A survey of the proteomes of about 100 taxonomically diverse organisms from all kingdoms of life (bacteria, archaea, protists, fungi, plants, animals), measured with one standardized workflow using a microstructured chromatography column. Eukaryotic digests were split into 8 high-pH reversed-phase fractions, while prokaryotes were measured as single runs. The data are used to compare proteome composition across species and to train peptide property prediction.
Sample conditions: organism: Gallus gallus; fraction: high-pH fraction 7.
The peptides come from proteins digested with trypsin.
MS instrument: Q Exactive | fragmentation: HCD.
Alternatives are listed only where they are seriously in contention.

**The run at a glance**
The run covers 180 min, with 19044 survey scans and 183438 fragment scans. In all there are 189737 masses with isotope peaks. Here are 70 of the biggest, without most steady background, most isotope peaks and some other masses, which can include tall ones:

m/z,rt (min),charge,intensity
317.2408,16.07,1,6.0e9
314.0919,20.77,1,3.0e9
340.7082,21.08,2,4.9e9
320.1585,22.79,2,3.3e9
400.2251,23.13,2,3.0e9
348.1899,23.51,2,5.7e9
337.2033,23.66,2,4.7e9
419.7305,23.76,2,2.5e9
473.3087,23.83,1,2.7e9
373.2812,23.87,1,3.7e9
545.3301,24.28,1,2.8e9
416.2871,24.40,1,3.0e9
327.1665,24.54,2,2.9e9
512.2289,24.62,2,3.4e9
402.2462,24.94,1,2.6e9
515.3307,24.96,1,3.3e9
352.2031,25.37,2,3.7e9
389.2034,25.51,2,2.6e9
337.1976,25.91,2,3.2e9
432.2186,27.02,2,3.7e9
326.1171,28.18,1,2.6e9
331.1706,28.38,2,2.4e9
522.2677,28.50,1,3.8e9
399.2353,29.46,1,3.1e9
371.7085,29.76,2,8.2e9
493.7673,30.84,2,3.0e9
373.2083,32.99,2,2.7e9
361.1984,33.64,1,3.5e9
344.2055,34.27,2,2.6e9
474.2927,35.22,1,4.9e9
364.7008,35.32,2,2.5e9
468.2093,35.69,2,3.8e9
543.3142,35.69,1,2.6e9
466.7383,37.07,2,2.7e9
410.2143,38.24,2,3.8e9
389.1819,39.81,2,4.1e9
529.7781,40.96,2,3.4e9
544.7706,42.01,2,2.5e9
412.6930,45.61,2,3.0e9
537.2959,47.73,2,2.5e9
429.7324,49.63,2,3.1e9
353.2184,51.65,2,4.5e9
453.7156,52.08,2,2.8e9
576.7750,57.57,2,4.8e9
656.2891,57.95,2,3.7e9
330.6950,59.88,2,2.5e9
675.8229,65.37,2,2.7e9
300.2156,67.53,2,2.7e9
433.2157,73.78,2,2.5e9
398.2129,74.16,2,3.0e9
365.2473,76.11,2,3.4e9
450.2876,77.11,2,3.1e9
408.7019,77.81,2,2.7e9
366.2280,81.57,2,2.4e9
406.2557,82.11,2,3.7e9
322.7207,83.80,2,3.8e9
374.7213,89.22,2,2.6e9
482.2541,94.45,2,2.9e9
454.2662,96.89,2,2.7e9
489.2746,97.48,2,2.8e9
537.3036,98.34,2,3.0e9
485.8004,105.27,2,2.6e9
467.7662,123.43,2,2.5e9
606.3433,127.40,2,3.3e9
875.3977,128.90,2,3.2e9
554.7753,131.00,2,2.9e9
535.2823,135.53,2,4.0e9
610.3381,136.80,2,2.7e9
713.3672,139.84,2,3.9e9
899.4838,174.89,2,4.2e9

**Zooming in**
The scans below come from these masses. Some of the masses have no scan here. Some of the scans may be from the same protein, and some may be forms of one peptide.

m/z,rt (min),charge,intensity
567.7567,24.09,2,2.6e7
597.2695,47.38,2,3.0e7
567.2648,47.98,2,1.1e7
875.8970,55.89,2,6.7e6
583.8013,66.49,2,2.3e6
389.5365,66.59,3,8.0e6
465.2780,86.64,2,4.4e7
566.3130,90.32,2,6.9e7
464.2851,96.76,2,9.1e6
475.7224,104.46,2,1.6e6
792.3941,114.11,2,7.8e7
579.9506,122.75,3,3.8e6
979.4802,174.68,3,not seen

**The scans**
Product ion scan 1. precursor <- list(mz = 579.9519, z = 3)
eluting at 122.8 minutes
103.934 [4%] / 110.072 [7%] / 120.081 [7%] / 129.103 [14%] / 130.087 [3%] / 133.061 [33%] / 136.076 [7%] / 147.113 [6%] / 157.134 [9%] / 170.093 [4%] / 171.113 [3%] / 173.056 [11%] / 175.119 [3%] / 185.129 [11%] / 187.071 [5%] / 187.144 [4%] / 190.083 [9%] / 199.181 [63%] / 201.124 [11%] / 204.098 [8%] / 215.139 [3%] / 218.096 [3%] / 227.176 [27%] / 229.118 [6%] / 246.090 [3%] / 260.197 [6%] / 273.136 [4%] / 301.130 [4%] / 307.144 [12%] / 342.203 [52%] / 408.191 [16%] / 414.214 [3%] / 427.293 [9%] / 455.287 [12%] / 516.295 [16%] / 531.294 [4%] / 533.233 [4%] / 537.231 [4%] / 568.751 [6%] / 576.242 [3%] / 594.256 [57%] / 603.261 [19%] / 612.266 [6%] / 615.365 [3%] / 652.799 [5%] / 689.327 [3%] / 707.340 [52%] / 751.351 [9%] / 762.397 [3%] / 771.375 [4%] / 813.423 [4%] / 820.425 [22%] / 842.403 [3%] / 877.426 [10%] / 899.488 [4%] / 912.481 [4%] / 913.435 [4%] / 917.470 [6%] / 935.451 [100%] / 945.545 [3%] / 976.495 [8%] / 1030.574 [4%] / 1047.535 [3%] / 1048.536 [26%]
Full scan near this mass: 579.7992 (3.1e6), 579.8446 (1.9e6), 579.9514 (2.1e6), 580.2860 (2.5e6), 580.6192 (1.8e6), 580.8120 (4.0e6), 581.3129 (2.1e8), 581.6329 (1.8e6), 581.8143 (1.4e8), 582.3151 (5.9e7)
Putative peptide: THFHDLPC(cam)GASVILGN
Chance of being right: 0.75
Protein: Exosome complex component RRP4 (EXOSC2, A0A1L1RZU7), if the peptide is right
Fragment assignments:
* 133.061 = y1
* 603.261 = b11-H2O^2+
* 173.056 = y2-NH3
* 190.083 = y2
* 751.351 = b6
* 110.072 = imm H
* 120.081 = imm F
* 568.751 = b10^2+
* 612.266 = b11^2+
* 652.799 = b12-H2O^2+
* 533.233 = b9^2+

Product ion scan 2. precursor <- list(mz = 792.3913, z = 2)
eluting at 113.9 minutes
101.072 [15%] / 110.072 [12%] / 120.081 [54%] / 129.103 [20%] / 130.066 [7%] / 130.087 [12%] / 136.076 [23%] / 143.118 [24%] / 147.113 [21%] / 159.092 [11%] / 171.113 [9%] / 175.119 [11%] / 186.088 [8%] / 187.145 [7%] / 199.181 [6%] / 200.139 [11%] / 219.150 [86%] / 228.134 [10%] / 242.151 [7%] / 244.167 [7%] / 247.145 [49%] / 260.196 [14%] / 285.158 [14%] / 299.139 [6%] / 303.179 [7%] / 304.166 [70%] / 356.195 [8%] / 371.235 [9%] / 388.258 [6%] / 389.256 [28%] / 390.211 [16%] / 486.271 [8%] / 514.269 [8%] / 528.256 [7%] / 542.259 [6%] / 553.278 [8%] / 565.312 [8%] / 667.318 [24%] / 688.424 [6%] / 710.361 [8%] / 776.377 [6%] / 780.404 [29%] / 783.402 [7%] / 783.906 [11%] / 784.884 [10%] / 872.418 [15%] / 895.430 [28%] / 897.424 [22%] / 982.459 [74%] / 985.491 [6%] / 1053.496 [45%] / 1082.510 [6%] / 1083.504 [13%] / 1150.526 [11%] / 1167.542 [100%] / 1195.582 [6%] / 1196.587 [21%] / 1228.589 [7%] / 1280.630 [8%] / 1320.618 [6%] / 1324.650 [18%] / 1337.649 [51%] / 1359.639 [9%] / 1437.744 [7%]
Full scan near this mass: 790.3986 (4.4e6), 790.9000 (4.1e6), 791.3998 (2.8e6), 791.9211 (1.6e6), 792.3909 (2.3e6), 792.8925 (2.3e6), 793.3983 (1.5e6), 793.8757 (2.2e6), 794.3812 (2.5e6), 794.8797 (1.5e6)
Putative peptide: FVGINASDINYSAGR
Chance of being right: 0.99
Protein: Prostaglandin reductase-3 (Ptgr3, Q8BGC4, Mus musculus)
Fragment assignments:
* 1167.542 = y11
* 219.150 = a2
* 982.459 = y9
* 304.166 = b3
* 120.081 = imm F
* 1337.649 = y13
* 247.145 = b2
* 1053.496 = y10
* 780.404 = y7
* 895.430 = y8
* 667.318 = y6
* 143.118 = internal GI-CO
* 136.076 = imm Y
* 390.211 = y4
* 285.158 = internal GIN
* 175.119 = y1
* 1150.526 = y11-NH3
* 200.139 = internal IN-CO
* 228.134 = internal IN
* 171.113 = internal GI
* 1280.630 = y12
* 186.088 = internal NA
* 514.269 = b5-NH3
* 553.278 = y5
* 356.195 = internal GINA
* 303.179 = y3
* 1320.618 = y13-NH3

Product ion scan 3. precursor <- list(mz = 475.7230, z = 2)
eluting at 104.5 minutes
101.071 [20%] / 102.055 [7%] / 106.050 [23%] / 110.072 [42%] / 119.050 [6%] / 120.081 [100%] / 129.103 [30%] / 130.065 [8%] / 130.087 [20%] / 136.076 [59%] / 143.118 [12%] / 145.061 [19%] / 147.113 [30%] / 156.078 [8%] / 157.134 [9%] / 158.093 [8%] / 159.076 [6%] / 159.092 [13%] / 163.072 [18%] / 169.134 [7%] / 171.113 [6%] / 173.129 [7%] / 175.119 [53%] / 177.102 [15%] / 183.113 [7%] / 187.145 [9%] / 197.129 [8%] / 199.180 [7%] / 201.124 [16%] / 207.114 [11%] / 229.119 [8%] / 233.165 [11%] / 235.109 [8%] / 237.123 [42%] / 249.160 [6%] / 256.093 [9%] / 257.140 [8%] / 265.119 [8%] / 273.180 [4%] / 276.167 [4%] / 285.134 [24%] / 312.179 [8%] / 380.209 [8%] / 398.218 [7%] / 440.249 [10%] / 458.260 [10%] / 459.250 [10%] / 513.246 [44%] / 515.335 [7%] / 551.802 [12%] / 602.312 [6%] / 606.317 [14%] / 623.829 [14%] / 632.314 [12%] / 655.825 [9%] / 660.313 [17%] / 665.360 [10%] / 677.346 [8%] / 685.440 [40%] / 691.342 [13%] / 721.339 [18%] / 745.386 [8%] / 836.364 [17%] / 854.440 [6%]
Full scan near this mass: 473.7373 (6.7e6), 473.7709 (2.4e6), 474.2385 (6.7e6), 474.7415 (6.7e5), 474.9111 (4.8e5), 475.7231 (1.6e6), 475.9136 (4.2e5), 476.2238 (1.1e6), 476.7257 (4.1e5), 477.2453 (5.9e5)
Putative peptide: HFLDFQGS
Chance of being right: 0.99
Protein: Prostaglandin reductase-3 (Ptgr3, Q8BGC4, Mus musculus)
Fragment assignments:
* 120.081 = imm F
* 513.246 = b4
* 110.072 = imm H
* 285.134 = b2
* 106.050 = y1
* 101.071 = imm Q
* 145.061 = y2-H2O
* 163.072 = y2
* 660.313 = b5
* 380.209 = b3-H2O
* 257.140 = a2
* 398.218 = b3

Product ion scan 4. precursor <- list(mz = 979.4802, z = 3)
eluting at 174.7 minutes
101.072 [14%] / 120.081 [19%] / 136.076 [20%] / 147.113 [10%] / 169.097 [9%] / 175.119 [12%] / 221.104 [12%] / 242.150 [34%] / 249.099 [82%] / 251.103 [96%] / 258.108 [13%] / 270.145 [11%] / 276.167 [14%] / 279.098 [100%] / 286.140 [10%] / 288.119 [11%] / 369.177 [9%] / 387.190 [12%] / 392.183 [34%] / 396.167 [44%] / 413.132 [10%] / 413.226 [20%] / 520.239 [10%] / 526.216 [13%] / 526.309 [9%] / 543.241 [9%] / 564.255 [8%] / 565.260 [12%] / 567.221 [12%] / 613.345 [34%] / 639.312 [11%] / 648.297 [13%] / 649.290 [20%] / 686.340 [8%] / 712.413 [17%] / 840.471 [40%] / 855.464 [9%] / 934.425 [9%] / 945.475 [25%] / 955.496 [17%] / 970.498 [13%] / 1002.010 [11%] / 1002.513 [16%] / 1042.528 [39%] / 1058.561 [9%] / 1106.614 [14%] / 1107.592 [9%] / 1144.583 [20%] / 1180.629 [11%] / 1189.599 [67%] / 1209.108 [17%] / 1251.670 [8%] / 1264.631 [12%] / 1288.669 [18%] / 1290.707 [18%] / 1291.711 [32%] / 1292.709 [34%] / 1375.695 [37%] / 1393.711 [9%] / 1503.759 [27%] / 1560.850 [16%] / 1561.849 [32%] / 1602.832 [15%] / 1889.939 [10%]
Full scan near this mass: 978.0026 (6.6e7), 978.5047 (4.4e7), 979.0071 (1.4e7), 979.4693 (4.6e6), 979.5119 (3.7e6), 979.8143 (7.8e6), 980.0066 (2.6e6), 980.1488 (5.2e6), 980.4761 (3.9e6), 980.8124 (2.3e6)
Putative peptide: DYLQEGDLISAEVQSVFSDGAVSLHTR
Chance of being right: 0.99
Protein: Exosome complex component RRP4 (EXOSC2, A0A1L1RZU7)
Fragment assignments:
* 279.098 = b2
* 251.103 = a2
* 1189.599 = y11
* 840.471 = y8
* 1042.528 = y10
* 1375.695 = y13
* 613.345 = y5
* 392.183 = b3
* 242.150 = internal LQ
* 1503.759 = y14
* 945.475 = y18^2+
* 649.290 = b5
* 1144.583 = y22^2+
* 136.076 = imm Y
* 413.226 = y3
* 120.081 = imm F
* 1288.669 = y12
* 712.413 = y6
* 955.496 = y9
* 1209.108 = y23^2+
* 1002.513 = y19^2+ iso1
* 1602.832 = y15
* 101.072 = imm Q
* 276.167 = y2
* 258.108 = internal QE
* 175.119 = y1
* 387.190 = internal SAEV
* 1264.631 = y24-NH3^2+
* 1002.010 = y19^2+
* 288.119 = internal SAE
* 520.239 = b4
* 286.140 = internal GDL
* 1889.939 = y18
* 1058.561 = y20^2+
* 934.425 = b8
* 526.309 = y4

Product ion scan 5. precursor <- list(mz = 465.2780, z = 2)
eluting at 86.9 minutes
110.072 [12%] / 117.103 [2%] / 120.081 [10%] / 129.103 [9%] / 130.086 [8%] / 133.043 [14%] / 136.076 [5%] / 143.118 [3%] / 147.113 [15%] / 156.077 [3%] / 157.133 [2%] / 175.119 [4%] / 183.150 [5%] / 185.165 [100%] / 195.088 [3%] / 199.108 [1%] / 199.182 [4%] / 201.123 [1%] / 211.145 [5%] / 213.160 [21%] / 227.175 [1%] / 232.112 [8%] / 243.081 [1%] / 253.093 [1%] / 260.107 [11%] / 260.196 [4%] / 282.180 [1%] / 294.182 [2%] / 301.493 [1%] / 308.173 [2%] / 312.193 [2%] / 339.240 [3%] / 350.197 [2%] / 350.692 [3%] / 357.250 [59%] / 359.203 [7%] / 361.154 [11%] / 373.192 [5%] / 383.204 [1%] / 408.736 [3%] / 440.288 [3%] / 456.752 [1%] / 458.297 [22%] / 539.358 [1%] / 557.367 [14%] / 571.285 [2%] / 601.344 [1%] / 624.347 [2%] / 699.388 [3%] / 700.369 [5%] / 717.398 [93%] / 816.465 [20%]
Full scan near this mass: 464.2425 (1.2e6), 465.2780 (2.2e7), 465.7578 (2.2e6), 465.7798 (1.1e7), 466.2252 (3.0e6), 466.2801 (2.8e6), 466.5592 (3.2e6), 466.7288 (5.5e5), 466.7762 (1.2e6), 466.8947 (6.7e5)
Putative peptide: LVC(cam)VTPLK
Chance of being right: 0.99
Protein: Exosome complex component RRP4 (EXOSC2, A0A1L1RZU7)
Fragment assignments:
* 185.165 = a2
* 717.398 = y6
* 357.250 = y3
* 458.297 = y4
* 213.160 = b2
* 816.465 = y7
* 147.113 = y1
* 557.367 = y5
* 133.043 = imm C(cam)
* 260.107 = internal VC(cam)
* 361.154 = internal C(cam)VT
* 129.103 = y1-H2O
* 232.112 = internal VC(cam)-CO
* 130.086 = y1-NH3
* 359.203 = y6^2+
* 183.150 = internal PL-CO
* 700.369 = y6-NH3
* 373.192 = b3
* 211.145 = internal PL
* 260.196 = y2
* 440.288 = y4-H2O
* 699.388 = y6-H2O
* 408.736 = y7^2+
* 339.240 = y3-H2O
* 350.692 = y6-NH3^2+
* 350.197 = y6-H2O^2+
* 312.193 = internal TPL
* 294.182 = internal TPL-H2O
* 539.358 = y5-H2O
* 199.108 = internal TP
* 201.123 = internal VT

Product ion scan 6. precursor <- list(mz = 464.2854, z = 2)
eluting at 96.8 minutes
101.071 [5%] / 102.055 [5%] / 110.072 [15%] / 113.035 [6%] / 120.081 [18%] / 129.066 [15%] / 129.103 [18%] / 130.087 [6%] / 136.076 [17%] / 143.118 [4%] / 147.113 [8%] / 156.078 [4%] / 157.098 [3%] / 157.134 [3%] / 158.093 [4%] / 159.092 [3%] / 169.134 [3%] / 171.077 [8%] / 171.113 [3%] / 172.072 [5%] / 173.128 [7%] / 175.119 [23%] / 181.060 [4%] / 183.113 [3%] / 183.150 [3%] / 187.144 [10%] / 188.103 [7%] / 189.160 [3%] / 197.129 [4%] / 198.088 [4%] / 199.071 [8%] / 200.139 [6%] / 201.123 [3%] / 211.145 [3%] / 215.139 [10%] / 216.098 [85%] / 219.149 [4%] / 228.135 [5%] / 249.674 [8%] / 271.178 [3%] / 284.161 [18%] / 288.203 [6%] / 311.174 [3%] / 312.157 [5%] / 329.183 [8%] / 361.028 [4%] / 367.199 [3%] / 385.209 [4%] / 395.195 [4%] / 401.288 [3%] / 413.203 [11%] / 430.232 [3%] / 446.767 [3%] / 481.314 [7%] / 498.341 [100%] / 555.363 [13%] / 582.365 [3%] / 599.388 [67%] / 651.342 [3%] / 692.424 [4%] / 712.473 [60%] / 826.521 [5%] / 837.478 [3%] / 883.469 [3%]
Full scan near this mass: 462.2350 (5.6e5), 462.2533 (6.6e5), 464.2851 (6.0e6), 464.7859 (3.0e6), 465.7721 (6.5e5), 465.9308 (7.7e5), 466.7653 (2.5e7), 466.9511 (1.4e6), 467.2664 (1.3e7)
Putative peptide: TNITPLLR
Chance of being right: 0.99
Protein: Sperm associated antigen 5 (SPAG5, A0A8V1AGN1)
Fragment assignments:
* 498.341 = y4
* 216.098 = b2
* 599.388 = y5
* 712.473 = y6
* 175.119 = y1
* 413.203 = b4-NH3
* 215.139 = internal IT
* 187.144 = internal IT-CO
* 329.183 = b3
* 249.674 = y4^2+
* 199.071 = b2-NH3
* 481.314 = y4-NH3
* 188.103 = a2
* 200.139 = internal NI-CO
* 288.203 = y2
* 826.521 = y7
* 312.157 = b3-NH3
* 228.135 = internal NI
* 198.088 = b2-H2O
* 158.093 = y1-NH3
* 197.129 = internal IT-H2O
* 430.232 = b4
* 271.178 = y2-NH3
* 401.288 = y3
* 211.145 = internal PL
* 311.174 = b3-H2O
* 183.150 = internal PL-CO
* 582.365 = y5-NH3

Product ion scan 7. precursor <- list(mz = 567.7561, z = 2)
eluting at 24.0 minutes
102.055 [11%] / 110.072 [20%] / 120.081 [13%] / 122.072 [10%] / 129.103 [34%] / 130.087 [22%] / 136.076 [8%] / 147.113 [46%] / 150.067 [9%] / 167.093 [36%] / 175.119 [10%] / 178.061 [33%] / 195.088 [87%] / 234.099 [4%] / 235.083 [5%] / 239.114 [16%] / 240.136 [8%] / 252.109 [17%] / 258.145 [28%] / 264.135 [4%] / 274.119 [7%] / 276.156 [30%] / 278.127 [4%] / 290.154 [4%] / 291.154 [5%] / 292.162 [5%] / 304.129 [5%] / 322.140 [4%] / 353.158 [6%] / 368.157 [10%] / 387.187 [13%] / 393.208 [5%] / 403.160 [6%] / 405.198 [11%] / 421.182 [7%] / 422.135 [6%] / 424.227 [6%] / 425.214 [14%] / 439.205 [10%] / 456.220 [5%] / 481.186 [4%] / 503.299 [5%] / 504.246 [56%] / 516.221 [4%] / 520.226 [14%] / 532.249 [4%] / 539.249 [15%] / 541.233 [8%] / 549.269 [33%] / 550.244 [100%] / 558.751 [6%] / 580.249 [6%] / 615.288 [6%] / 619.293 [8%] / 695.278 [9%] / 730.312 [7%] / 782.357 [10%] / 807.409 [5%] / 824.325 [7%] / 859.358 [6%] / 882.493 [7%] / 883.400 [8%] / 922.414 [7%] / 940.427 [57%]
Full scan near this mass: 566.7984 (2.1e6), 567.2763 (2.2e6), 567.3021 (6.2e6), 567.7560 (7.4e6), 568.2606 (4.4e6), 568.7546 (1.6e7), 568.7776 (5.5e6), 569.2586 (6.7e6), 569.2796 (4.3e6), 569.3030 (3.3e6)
Putative peptide: GHGTYVDEEK
Chance of being right: 0.99
Protein: Exosome complex component RRP4 (EXOSC2, A0A1L1RZU7)
Fragment assignments:
* 195.088 = b2
* 940.427 = y8
* 147.113 = y1
* 167.093 = a2
* 129.103 = y1-H2O
* 276.156 = y2
* 258.145 = y2-H2O
* 130.087 = y1-NH3
* 110.072 = imm H
* 252.109 = b3
* 539.249 = y9^2+
* 520.226 = y4
* 387.187 = y3-H2O
* 102.055 = imm E
* 405.198 = y3
* 782.357 = y6
* 883.400 = y7
* 619.293 = y5
* 136.076 = imm Y
* 922.414 = y8-H2O
* 730.312 = b7
* 421.182 = b8-H2O^2+
* 859.358 = b8
* 615.288 = b6
* 353.158 = b4
* 558.751 = parent-H2O^2+
* 304.129 = internal GTY-H2O
* 322.140 = internal GTY
* 516.221 = b5
* 234.099 = b3-H2O

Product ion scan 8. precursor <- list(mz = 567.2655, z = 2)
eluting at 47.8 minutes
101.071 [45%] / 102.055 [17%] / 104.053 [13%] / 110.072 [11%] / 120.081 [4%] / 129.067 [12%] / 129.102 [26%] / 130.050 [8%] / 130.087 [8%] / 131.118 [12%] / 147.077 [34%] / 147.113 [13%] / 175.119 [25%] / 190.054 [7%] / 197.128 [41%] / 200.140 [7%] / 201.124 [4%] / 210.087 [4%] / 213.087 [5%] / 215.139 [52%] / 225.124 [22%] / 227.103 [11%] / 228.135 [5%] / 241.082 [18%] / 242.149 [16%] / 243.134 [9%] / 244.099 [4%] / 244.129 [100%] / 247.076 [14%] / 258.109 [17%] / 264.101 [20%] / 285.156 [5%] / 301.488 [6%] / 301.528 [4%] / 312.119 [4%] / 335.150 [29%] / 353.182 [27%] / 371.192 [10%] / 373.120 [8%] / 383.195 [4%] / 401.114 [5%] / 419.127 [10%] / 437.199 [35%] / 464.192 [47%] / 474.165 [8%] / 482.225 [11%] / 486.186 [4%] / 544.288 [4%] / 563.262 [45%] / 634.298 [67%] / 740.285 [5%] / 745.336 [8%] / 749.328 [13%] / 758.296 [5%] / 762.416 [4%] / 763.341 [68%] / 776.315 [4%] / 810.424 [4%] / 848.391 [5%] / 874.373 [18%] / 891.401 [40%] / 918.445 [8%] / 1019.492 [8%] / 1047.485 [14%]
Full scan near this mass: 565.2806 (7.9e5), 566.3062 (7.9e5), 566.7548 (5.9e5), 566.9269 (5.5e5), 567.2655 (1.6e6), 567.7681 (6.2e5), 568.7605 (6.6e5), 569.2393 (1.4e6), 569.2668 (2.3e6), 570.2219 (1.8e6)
Putative peptide: ELQEAVEC(cam)R
Chance of being right: 0.99
Protein: Sperm associated antigen 5 (SPAG5, A0A8V1AGN1)
Fragment assignments:
* 763.341 = y6
* 634.298 = y5
* 215.139 = a2
* 464.192 = y3
* 563.262 = y4
* 101.071 = imm Q
* 891.401 = y7
* 437.199 = y7-H2O^2+
* 335.150 = y2
* 353.182 = b3-H2O
* 175.119 = y1
* 225.124 = b2-H2O
* 874.373 = y7-NH3
* 258.109 = internal QE
* 102.055 = a1
* 242.149 = internal LQ
* 482.225 = b4-H2O
* 371.192 = b3
* 243.134 = b2
* 745.336 = y6-H2O

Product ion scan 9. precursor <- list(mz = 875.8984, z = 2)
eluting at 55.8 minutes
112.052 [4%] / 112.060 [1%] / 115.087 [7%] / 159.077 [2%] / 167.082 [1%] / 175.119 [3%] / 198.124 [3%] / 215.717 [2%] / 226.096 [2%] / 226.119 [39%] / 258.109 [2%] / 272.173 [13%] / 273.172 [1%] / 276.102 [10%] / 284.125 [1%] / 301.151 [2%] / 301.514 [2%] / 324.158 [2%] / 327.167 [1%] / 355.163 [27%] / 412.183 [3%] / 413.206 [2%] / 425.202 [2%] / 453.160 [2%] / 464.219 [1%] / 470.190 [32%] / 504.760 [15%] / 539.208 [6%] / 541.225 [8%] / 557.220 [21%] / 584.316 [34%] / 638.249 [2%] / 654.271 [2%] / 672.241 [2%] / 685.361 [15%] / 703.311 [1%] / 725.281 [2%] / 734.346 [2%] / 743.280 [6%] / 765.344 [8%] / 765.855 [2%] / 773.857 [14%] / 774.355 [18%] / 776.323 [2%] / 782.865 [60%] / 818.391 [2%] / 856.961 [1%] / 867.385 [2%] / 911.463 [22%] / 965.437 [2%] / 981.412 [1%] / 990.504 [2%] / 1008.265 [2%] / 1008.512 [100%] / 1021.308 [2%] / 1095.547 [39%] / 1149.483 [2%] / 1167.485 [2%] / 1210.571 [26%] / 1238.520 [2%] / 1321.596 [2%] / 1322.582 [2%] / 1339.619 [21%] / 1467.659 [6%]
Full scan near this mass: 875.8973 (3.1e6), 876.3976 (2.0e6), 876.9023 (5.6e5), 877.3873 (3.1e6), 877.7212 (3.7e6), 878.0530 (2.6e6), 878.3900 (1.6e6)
Putative peptide: DAPQEDSPPETPSGAPR
Chance of being right: 0.99
Protein: Sperm associated antigen 5 (SPAG5, A0A8V1AGN1)
Fragment assignments:
* 1008.512 = y10
* 782.865 = y15^2+
* 226.119 = internal PQ
* 1095.547 = y11
* 584.316 = y6
* 470.190 = internal PQED
* 355.163 = internal PQE
* 1210.571 = y12
* 911.463 = y9
* 1339.619 = y13
* 557.220 = internal PQEDS
* 774.355 = y15-NH3^2+
* 504.760 = y10^2+
* 685.361 = y7
* 773.857 = y15-H2O^2+
* 272.173 = y2
* 541.225 = b5
* 743.280 = b7
* 1467.659 = y14
* 175.119 = y1
* 198.124 = internal PQ-CO
* 412.183 = b4
* 867.385 = parent-NH3^2+
* 734.346 = y14^2+
* 1321.596 = y13-H2O
* 425.202 = internal PPET
* 990.504 = y10-H2O
* 638.249 = b6-H2O
* 1322.582 = y13-NH3
* 324.158 = internal PPE
* 654.271 = internal PQEDSP
* 1167.485 = b11
* 159.077 = a2
* 818.391 = y16^2+
* 725.281 = b7-H2O
* 258.109 = internal QE
* 1149.483 = b11-H2O
* 284.125 = b3

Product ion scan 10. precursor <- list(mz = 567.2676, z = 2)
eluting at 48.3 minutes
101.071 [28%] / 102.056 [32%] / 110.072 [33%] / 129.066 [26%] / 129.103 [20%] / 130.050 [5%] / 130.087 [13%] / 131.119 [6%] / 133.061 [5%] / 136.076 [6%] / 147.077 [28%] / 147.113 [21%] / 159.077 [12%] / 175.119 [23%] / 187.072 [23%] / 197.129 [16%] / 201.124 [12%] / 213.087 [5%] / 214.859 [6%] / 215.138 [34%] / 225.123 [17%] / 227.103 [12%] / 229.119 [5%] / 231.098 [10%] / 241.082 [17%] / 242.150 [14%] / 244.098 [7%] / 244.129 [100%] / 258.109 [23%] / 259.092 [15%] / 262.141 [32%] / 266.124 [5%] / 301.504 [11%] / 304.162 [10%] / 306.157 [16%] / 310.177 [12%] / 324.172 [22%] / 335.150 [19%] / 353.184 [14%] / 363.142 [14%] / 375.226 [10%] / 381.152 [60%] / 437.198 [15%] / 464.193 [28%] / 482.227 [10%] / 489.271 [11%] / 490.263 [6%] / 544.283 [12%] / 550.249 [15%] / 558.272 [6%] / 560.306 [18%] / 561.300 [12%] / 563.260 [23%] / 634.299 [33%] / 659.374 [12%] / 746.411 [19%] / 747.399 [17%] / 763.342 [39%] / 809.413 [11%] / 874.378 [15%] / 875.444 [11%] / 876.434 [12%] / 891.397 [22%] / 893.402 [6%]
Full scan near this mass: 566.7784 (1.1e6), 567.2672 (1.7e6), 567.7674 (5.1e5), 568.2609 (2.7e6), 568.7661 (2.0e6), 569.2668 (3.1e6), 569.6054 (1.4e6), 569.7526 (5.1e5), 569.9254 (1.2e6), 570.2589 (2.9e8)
The same precursor as scan 8. The peaks in common include that scan's y1, y2, y3, y4, y5, y6 and y7.
Putative peptide: ELQEAVEC(cam)R
Chance of being right: 0.99
Protein: Sperm associated antigen 5 (SPAG5, A0A8V1AGN1)
Fragment assignments:
* 763.342 = y6
* 215.138 = a2
* 634.299 = y5
* 102.056 = a1
* 101.071 = imm Q
* 464.193 = y3
* 175.119 = y1
* 563.260 = y4
* 891.397 = y7
* 335.150 = y2
* 225.123 = b2-H2O
* 437.198 = y7-H2O^2+
* 874.378 = y7-NH3
* 353.184 = b3-H2O
* 482.227 = b4-H2O

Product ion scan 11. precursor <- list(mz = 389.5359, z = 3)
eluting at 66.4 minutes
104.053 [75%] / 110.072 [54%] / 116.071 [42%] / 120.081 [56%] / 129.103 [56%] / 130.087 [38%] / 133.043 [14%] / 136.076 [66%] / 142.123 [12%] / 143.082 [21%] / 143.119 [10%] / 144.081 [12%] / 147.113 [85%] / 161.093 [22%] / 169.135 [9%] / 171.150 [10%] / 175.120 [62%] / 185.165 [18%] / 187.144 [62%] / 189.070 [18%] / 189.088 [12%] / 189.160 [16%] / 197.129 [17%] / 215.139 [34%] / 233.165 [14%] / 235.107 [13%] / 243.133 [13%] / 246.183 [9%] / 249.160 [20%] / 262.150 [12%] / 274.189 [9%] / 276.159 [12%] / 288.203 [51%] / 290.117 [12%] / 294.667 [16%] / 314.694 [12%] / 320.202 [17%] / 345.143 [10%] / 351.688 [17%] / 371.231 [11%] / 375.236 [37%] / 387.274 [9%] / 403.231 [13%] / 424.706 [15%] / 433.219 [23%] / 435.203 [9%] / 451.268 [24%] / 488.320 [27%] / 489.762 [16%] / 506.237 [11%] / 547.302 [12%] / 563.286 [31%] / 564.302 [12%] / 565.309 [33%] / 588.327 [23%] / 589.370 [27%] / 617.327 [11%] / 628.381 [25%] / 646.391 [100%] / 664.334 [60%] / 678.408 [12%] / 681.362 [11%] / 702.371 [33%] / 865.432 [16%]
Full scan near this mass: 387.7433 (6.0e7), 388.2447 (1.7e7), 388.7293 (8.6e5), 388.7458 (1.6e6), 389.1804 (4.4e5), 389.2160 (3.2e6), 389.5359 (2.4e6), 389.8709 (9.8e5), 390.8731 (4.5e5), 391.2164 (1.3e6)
Putative peptide: STLYNHYLR
Chance of being right: 0.99
Protein: Transcription factor RFX3 (rfx3, A0JMF8, Danio rerio)
Fragment assignments:
* 136.076 = imm Y
* 175.120 = y1
* 110.072 = imm H
* 288.203 = y2
* 702.371 = y5
* 451.268 = y3
* 433.219 = y6^2+
* 588.327 = y4
* 161.093 = a2
* 351.688 = y5^2+
* 489.762 = y7^2+
* 294.667 = y4^2+
* 865.432 = y6
* 424.706 = y6-NH3^2+
* 189.088 = b2

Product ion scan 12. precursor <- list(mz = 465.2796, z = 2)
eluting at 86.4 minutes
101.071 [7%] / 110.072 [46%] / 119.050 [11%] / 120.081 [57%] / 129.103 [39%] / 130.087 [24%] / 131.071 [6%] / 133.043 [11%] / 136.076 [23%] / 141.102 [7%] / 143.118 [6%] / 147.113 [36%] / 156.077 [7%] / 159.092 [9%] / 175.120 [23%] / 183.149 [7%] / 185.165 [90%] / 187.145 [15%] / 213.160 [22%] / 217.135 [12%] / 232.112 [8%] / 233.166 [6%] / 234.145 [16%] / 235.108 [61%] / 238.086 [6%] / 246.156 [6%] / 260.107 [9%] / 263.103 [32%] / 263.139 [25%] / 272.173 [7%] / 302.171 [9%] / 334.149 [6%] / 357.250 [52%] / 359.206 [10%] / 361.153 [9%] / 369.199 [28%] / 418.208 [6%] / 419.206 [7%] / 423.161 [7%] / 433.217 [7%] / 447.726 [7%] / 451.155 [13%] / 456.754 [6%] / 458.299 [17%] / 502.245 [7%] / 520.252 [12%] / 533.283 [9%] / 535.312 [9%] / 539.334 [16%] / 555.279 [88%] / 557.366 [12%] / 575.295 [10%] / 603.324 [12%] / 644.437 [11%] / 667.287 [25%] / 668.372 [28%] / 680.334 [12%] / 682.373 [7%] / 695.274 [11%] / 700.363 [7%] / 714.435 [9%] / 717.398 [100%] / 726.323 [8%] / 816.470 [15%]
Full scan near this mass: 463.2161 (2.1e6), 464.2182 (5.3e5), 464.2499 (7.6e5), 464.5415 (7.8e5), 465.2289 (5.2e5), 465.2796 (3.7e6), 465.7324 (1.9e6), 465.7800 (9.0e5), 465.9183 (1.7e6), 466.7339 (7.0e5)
The same precursor as scan 5. The peaks in common include scan 5's b2, y1, y3, y4, y5, y6, y6^2+ and y7.
Putative peptide: LVC(cam)VTPLK
Chance of being right: 0.99
Protein: Exosome complex component RRP4 (EXOSC2, A0A1L1RZU7)
Fragment assignments:
* 717.398 = y6
* 185.165 = a2
* 357.250 = y3
* 129.103 = y1-H2O
* 147.113 = y1
* 130.087 = y1-NH3
* 213.160 = b2
* 458.299 = y4
* 816.470 = y7
* 557.366 = y5
* 133.043 = imm C(cam)
* 359.206 = y6^2+
* 361.153 = internal C(cam)VT

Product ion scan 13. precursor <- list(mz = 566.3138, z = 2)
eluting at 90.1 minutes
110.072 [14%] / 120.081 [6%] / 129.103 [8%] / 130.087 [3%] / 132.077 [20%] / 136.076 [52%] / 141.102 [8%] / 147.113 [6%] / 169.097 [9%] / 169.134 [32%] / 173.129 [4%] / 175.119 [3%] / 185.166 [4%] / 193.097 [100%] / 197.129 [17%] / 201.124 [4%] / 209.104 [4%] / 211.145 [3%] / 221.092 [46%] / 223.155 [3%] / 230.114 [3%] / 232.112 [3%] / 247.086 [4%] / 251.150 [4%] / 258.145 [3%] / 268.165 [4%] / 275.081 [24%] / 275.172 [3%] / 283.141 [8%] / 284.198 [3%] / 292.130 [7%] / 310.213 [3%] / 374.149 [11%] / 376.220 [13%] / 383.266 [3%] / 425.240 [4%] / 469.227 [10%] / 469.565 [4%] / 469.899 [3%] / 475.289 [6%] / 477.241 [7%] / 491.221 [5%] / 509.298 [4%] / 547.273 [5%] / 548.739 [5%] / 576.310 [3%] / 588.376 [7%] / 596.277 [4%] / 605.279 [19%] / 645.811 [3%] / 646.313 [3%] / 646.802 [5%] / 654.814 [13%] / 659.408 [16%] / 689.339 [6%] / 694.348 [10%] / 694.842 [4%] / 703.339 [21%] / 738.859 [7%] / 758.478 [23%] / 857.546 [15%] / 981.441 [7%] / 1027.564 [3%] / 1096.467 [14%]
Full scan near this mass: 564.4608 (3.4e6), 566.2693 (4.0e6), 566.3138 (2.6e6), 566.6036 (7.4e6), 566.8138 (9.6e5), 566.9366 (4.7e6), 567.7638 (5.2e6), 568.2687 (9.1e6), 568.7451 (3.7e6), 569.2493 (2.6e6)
Putative peptide: NC(cam)VVALVTQK
Chance of being right: 0.99
Protein: Exosome complex component RRP4 (EXOSC2, A0A1L1RZU7)
Fragment assignments:
* 275.081 = b2
* 758.478 = y7
* 659.408 = y6
* 857.546 = y8
* 376.220 = y3
* 374.149 = b3
* 129.103 = y1-H2O
* 588.376 = y5
* 475.289 = y4
* 147.113 = y1
* 247.086 = a2
* 509.298 = y9^2+
* 284.198 = internal VAL
* 130.087 = y1-NH3
* 383.266 = internal VVAL
* 258.145 = y2-NH3
* 275.172 = y2

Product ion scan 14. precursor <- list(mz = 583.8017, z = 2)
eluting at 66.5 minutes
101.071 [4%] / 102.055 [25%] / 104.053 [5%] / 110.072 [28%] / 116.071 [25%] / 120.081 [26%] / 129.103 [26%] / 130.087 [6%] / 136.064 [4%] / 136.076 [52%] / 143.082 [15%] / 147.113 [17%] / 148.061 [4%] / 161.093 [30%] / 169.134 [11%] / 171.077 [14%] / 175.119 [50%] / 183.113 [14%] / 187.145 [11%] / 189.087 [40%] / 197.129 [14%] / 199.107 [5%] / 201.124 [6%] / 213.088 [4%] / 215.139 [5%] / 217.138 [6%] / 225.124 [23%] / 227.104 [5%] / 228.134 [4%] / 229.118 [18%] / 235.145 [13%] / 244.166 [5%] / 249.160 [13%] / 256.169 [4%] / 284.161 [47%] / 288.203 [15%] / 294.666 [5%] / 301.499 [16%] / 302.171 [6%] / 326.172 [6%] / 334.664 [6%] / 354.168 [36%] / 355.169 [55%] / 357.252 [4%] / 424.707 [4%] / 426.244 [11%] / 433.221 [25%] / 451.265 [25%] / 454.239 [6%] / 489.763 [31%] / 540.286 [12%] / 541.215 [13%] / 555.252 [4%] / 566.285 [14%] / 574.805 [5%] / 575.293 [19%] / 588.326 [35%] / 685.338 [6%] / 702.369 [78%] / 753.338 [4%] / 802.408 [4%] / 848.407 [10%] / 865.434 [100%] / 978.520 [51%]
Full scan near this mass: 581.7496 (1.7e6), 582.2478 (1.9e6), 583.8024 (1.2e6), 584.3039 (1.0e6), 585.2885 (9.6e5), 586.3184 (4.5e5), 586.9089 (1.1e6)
The same neutral mass as scan 11, at another charge and at about the same time. The peaks in common include that scan's y2, y3, y4, y4^2+, y5, y6, y6^2+ and y7^2+.
Putative peptide: STLYNHYLR
Chance of being right: 0.99
Protein: Transcription factor RFX3 (rfx3, A0JMF8, Danio rerio)
Fragment assignments:
* 865.434 = y6
* 702.369 = y5
* 136.076 = imm Y
* 978.520 = y7
* 175.119 = y1
* 284.161 = b3-H2O
* 189.087 = b2
* 588.326 = y4
* 489.763 = y7^2+
* 161.093 = a2
* 110.072 = imm H
* 451.265 = y3
* 433.221 = y6^2+
* 575.293 = parent-NH3^2+
* 288.203 = y2
* 171.077 = b2-H2O
* 197.129 = internal TL-H2O
* 540.286 = y8^2+
* 187.145 = internal TL-CO
* 848.407 = y6-NH3
* 302.171 = b3
* 685.338 = y5-NH3
* 294.666 = y4^2+
* 215.139 = internal TL
* 424.707 = y6-NH3^2+

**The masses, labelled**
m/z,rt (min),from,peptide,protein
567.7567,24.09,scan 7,GHGTYVDEEK,EXOSC2
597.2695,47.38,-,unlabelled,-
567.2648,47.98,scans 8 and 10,ELQEAVEC(cam)R,SPAG5
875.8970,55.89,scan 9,DAPQEDSPPETPSGAPR,SPAG5
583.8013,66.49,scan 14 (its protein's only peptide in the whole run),STLYNHYLR,rfx3 (rests on one peptide)
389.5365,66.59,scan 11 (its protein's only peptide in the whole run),STLYNHYLR,rfx3 (rests on one peptide)
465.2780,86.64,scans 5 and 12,LVC(cam)VTPLK,EXOSC2
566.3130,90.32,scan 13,NC(cam)VVALVTQK,EXOSC2
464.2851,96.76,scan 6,TNITPLLR,SPAG5
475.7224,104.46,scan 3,HFLDFQGS,Ptgr3
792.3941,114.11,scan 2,FVGINASDINYSAGR,Ptgr3
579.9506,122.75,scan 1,THFHDLPC(cam)GASVILGN (uncertain),"EXOSC2, if the peptide is right"
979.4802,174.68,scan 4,DYLQEGDLISAEVQSVFSDGAVSLHTR,EXOSC2

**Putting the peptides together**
- Scans 2 and 3: 2 peptides of Prostaglandin reductase-3 (Ptgr3, Q8BGC4, Mus musculus). These scans cover residues 20-27 and 71-85 of its 377 residues.
- Scans 4, 5, 7, 12 and 13: 4 peptides of Exosome complex component RRP4 (EXOSC2, A0A1L1RZU7). These scans cover residues 43-52, 67-74, 134-160 and 240-249 of its 294 residues. Scan 1 may belong here too.
- Scans 6, 8, 9 and 10: 3 peptides of Sperm associated antigen 5 (SPAG5, A0A8V1AGN1). These scans cover residues 38-45, 138-154 and 878-886 of its 1316 residues.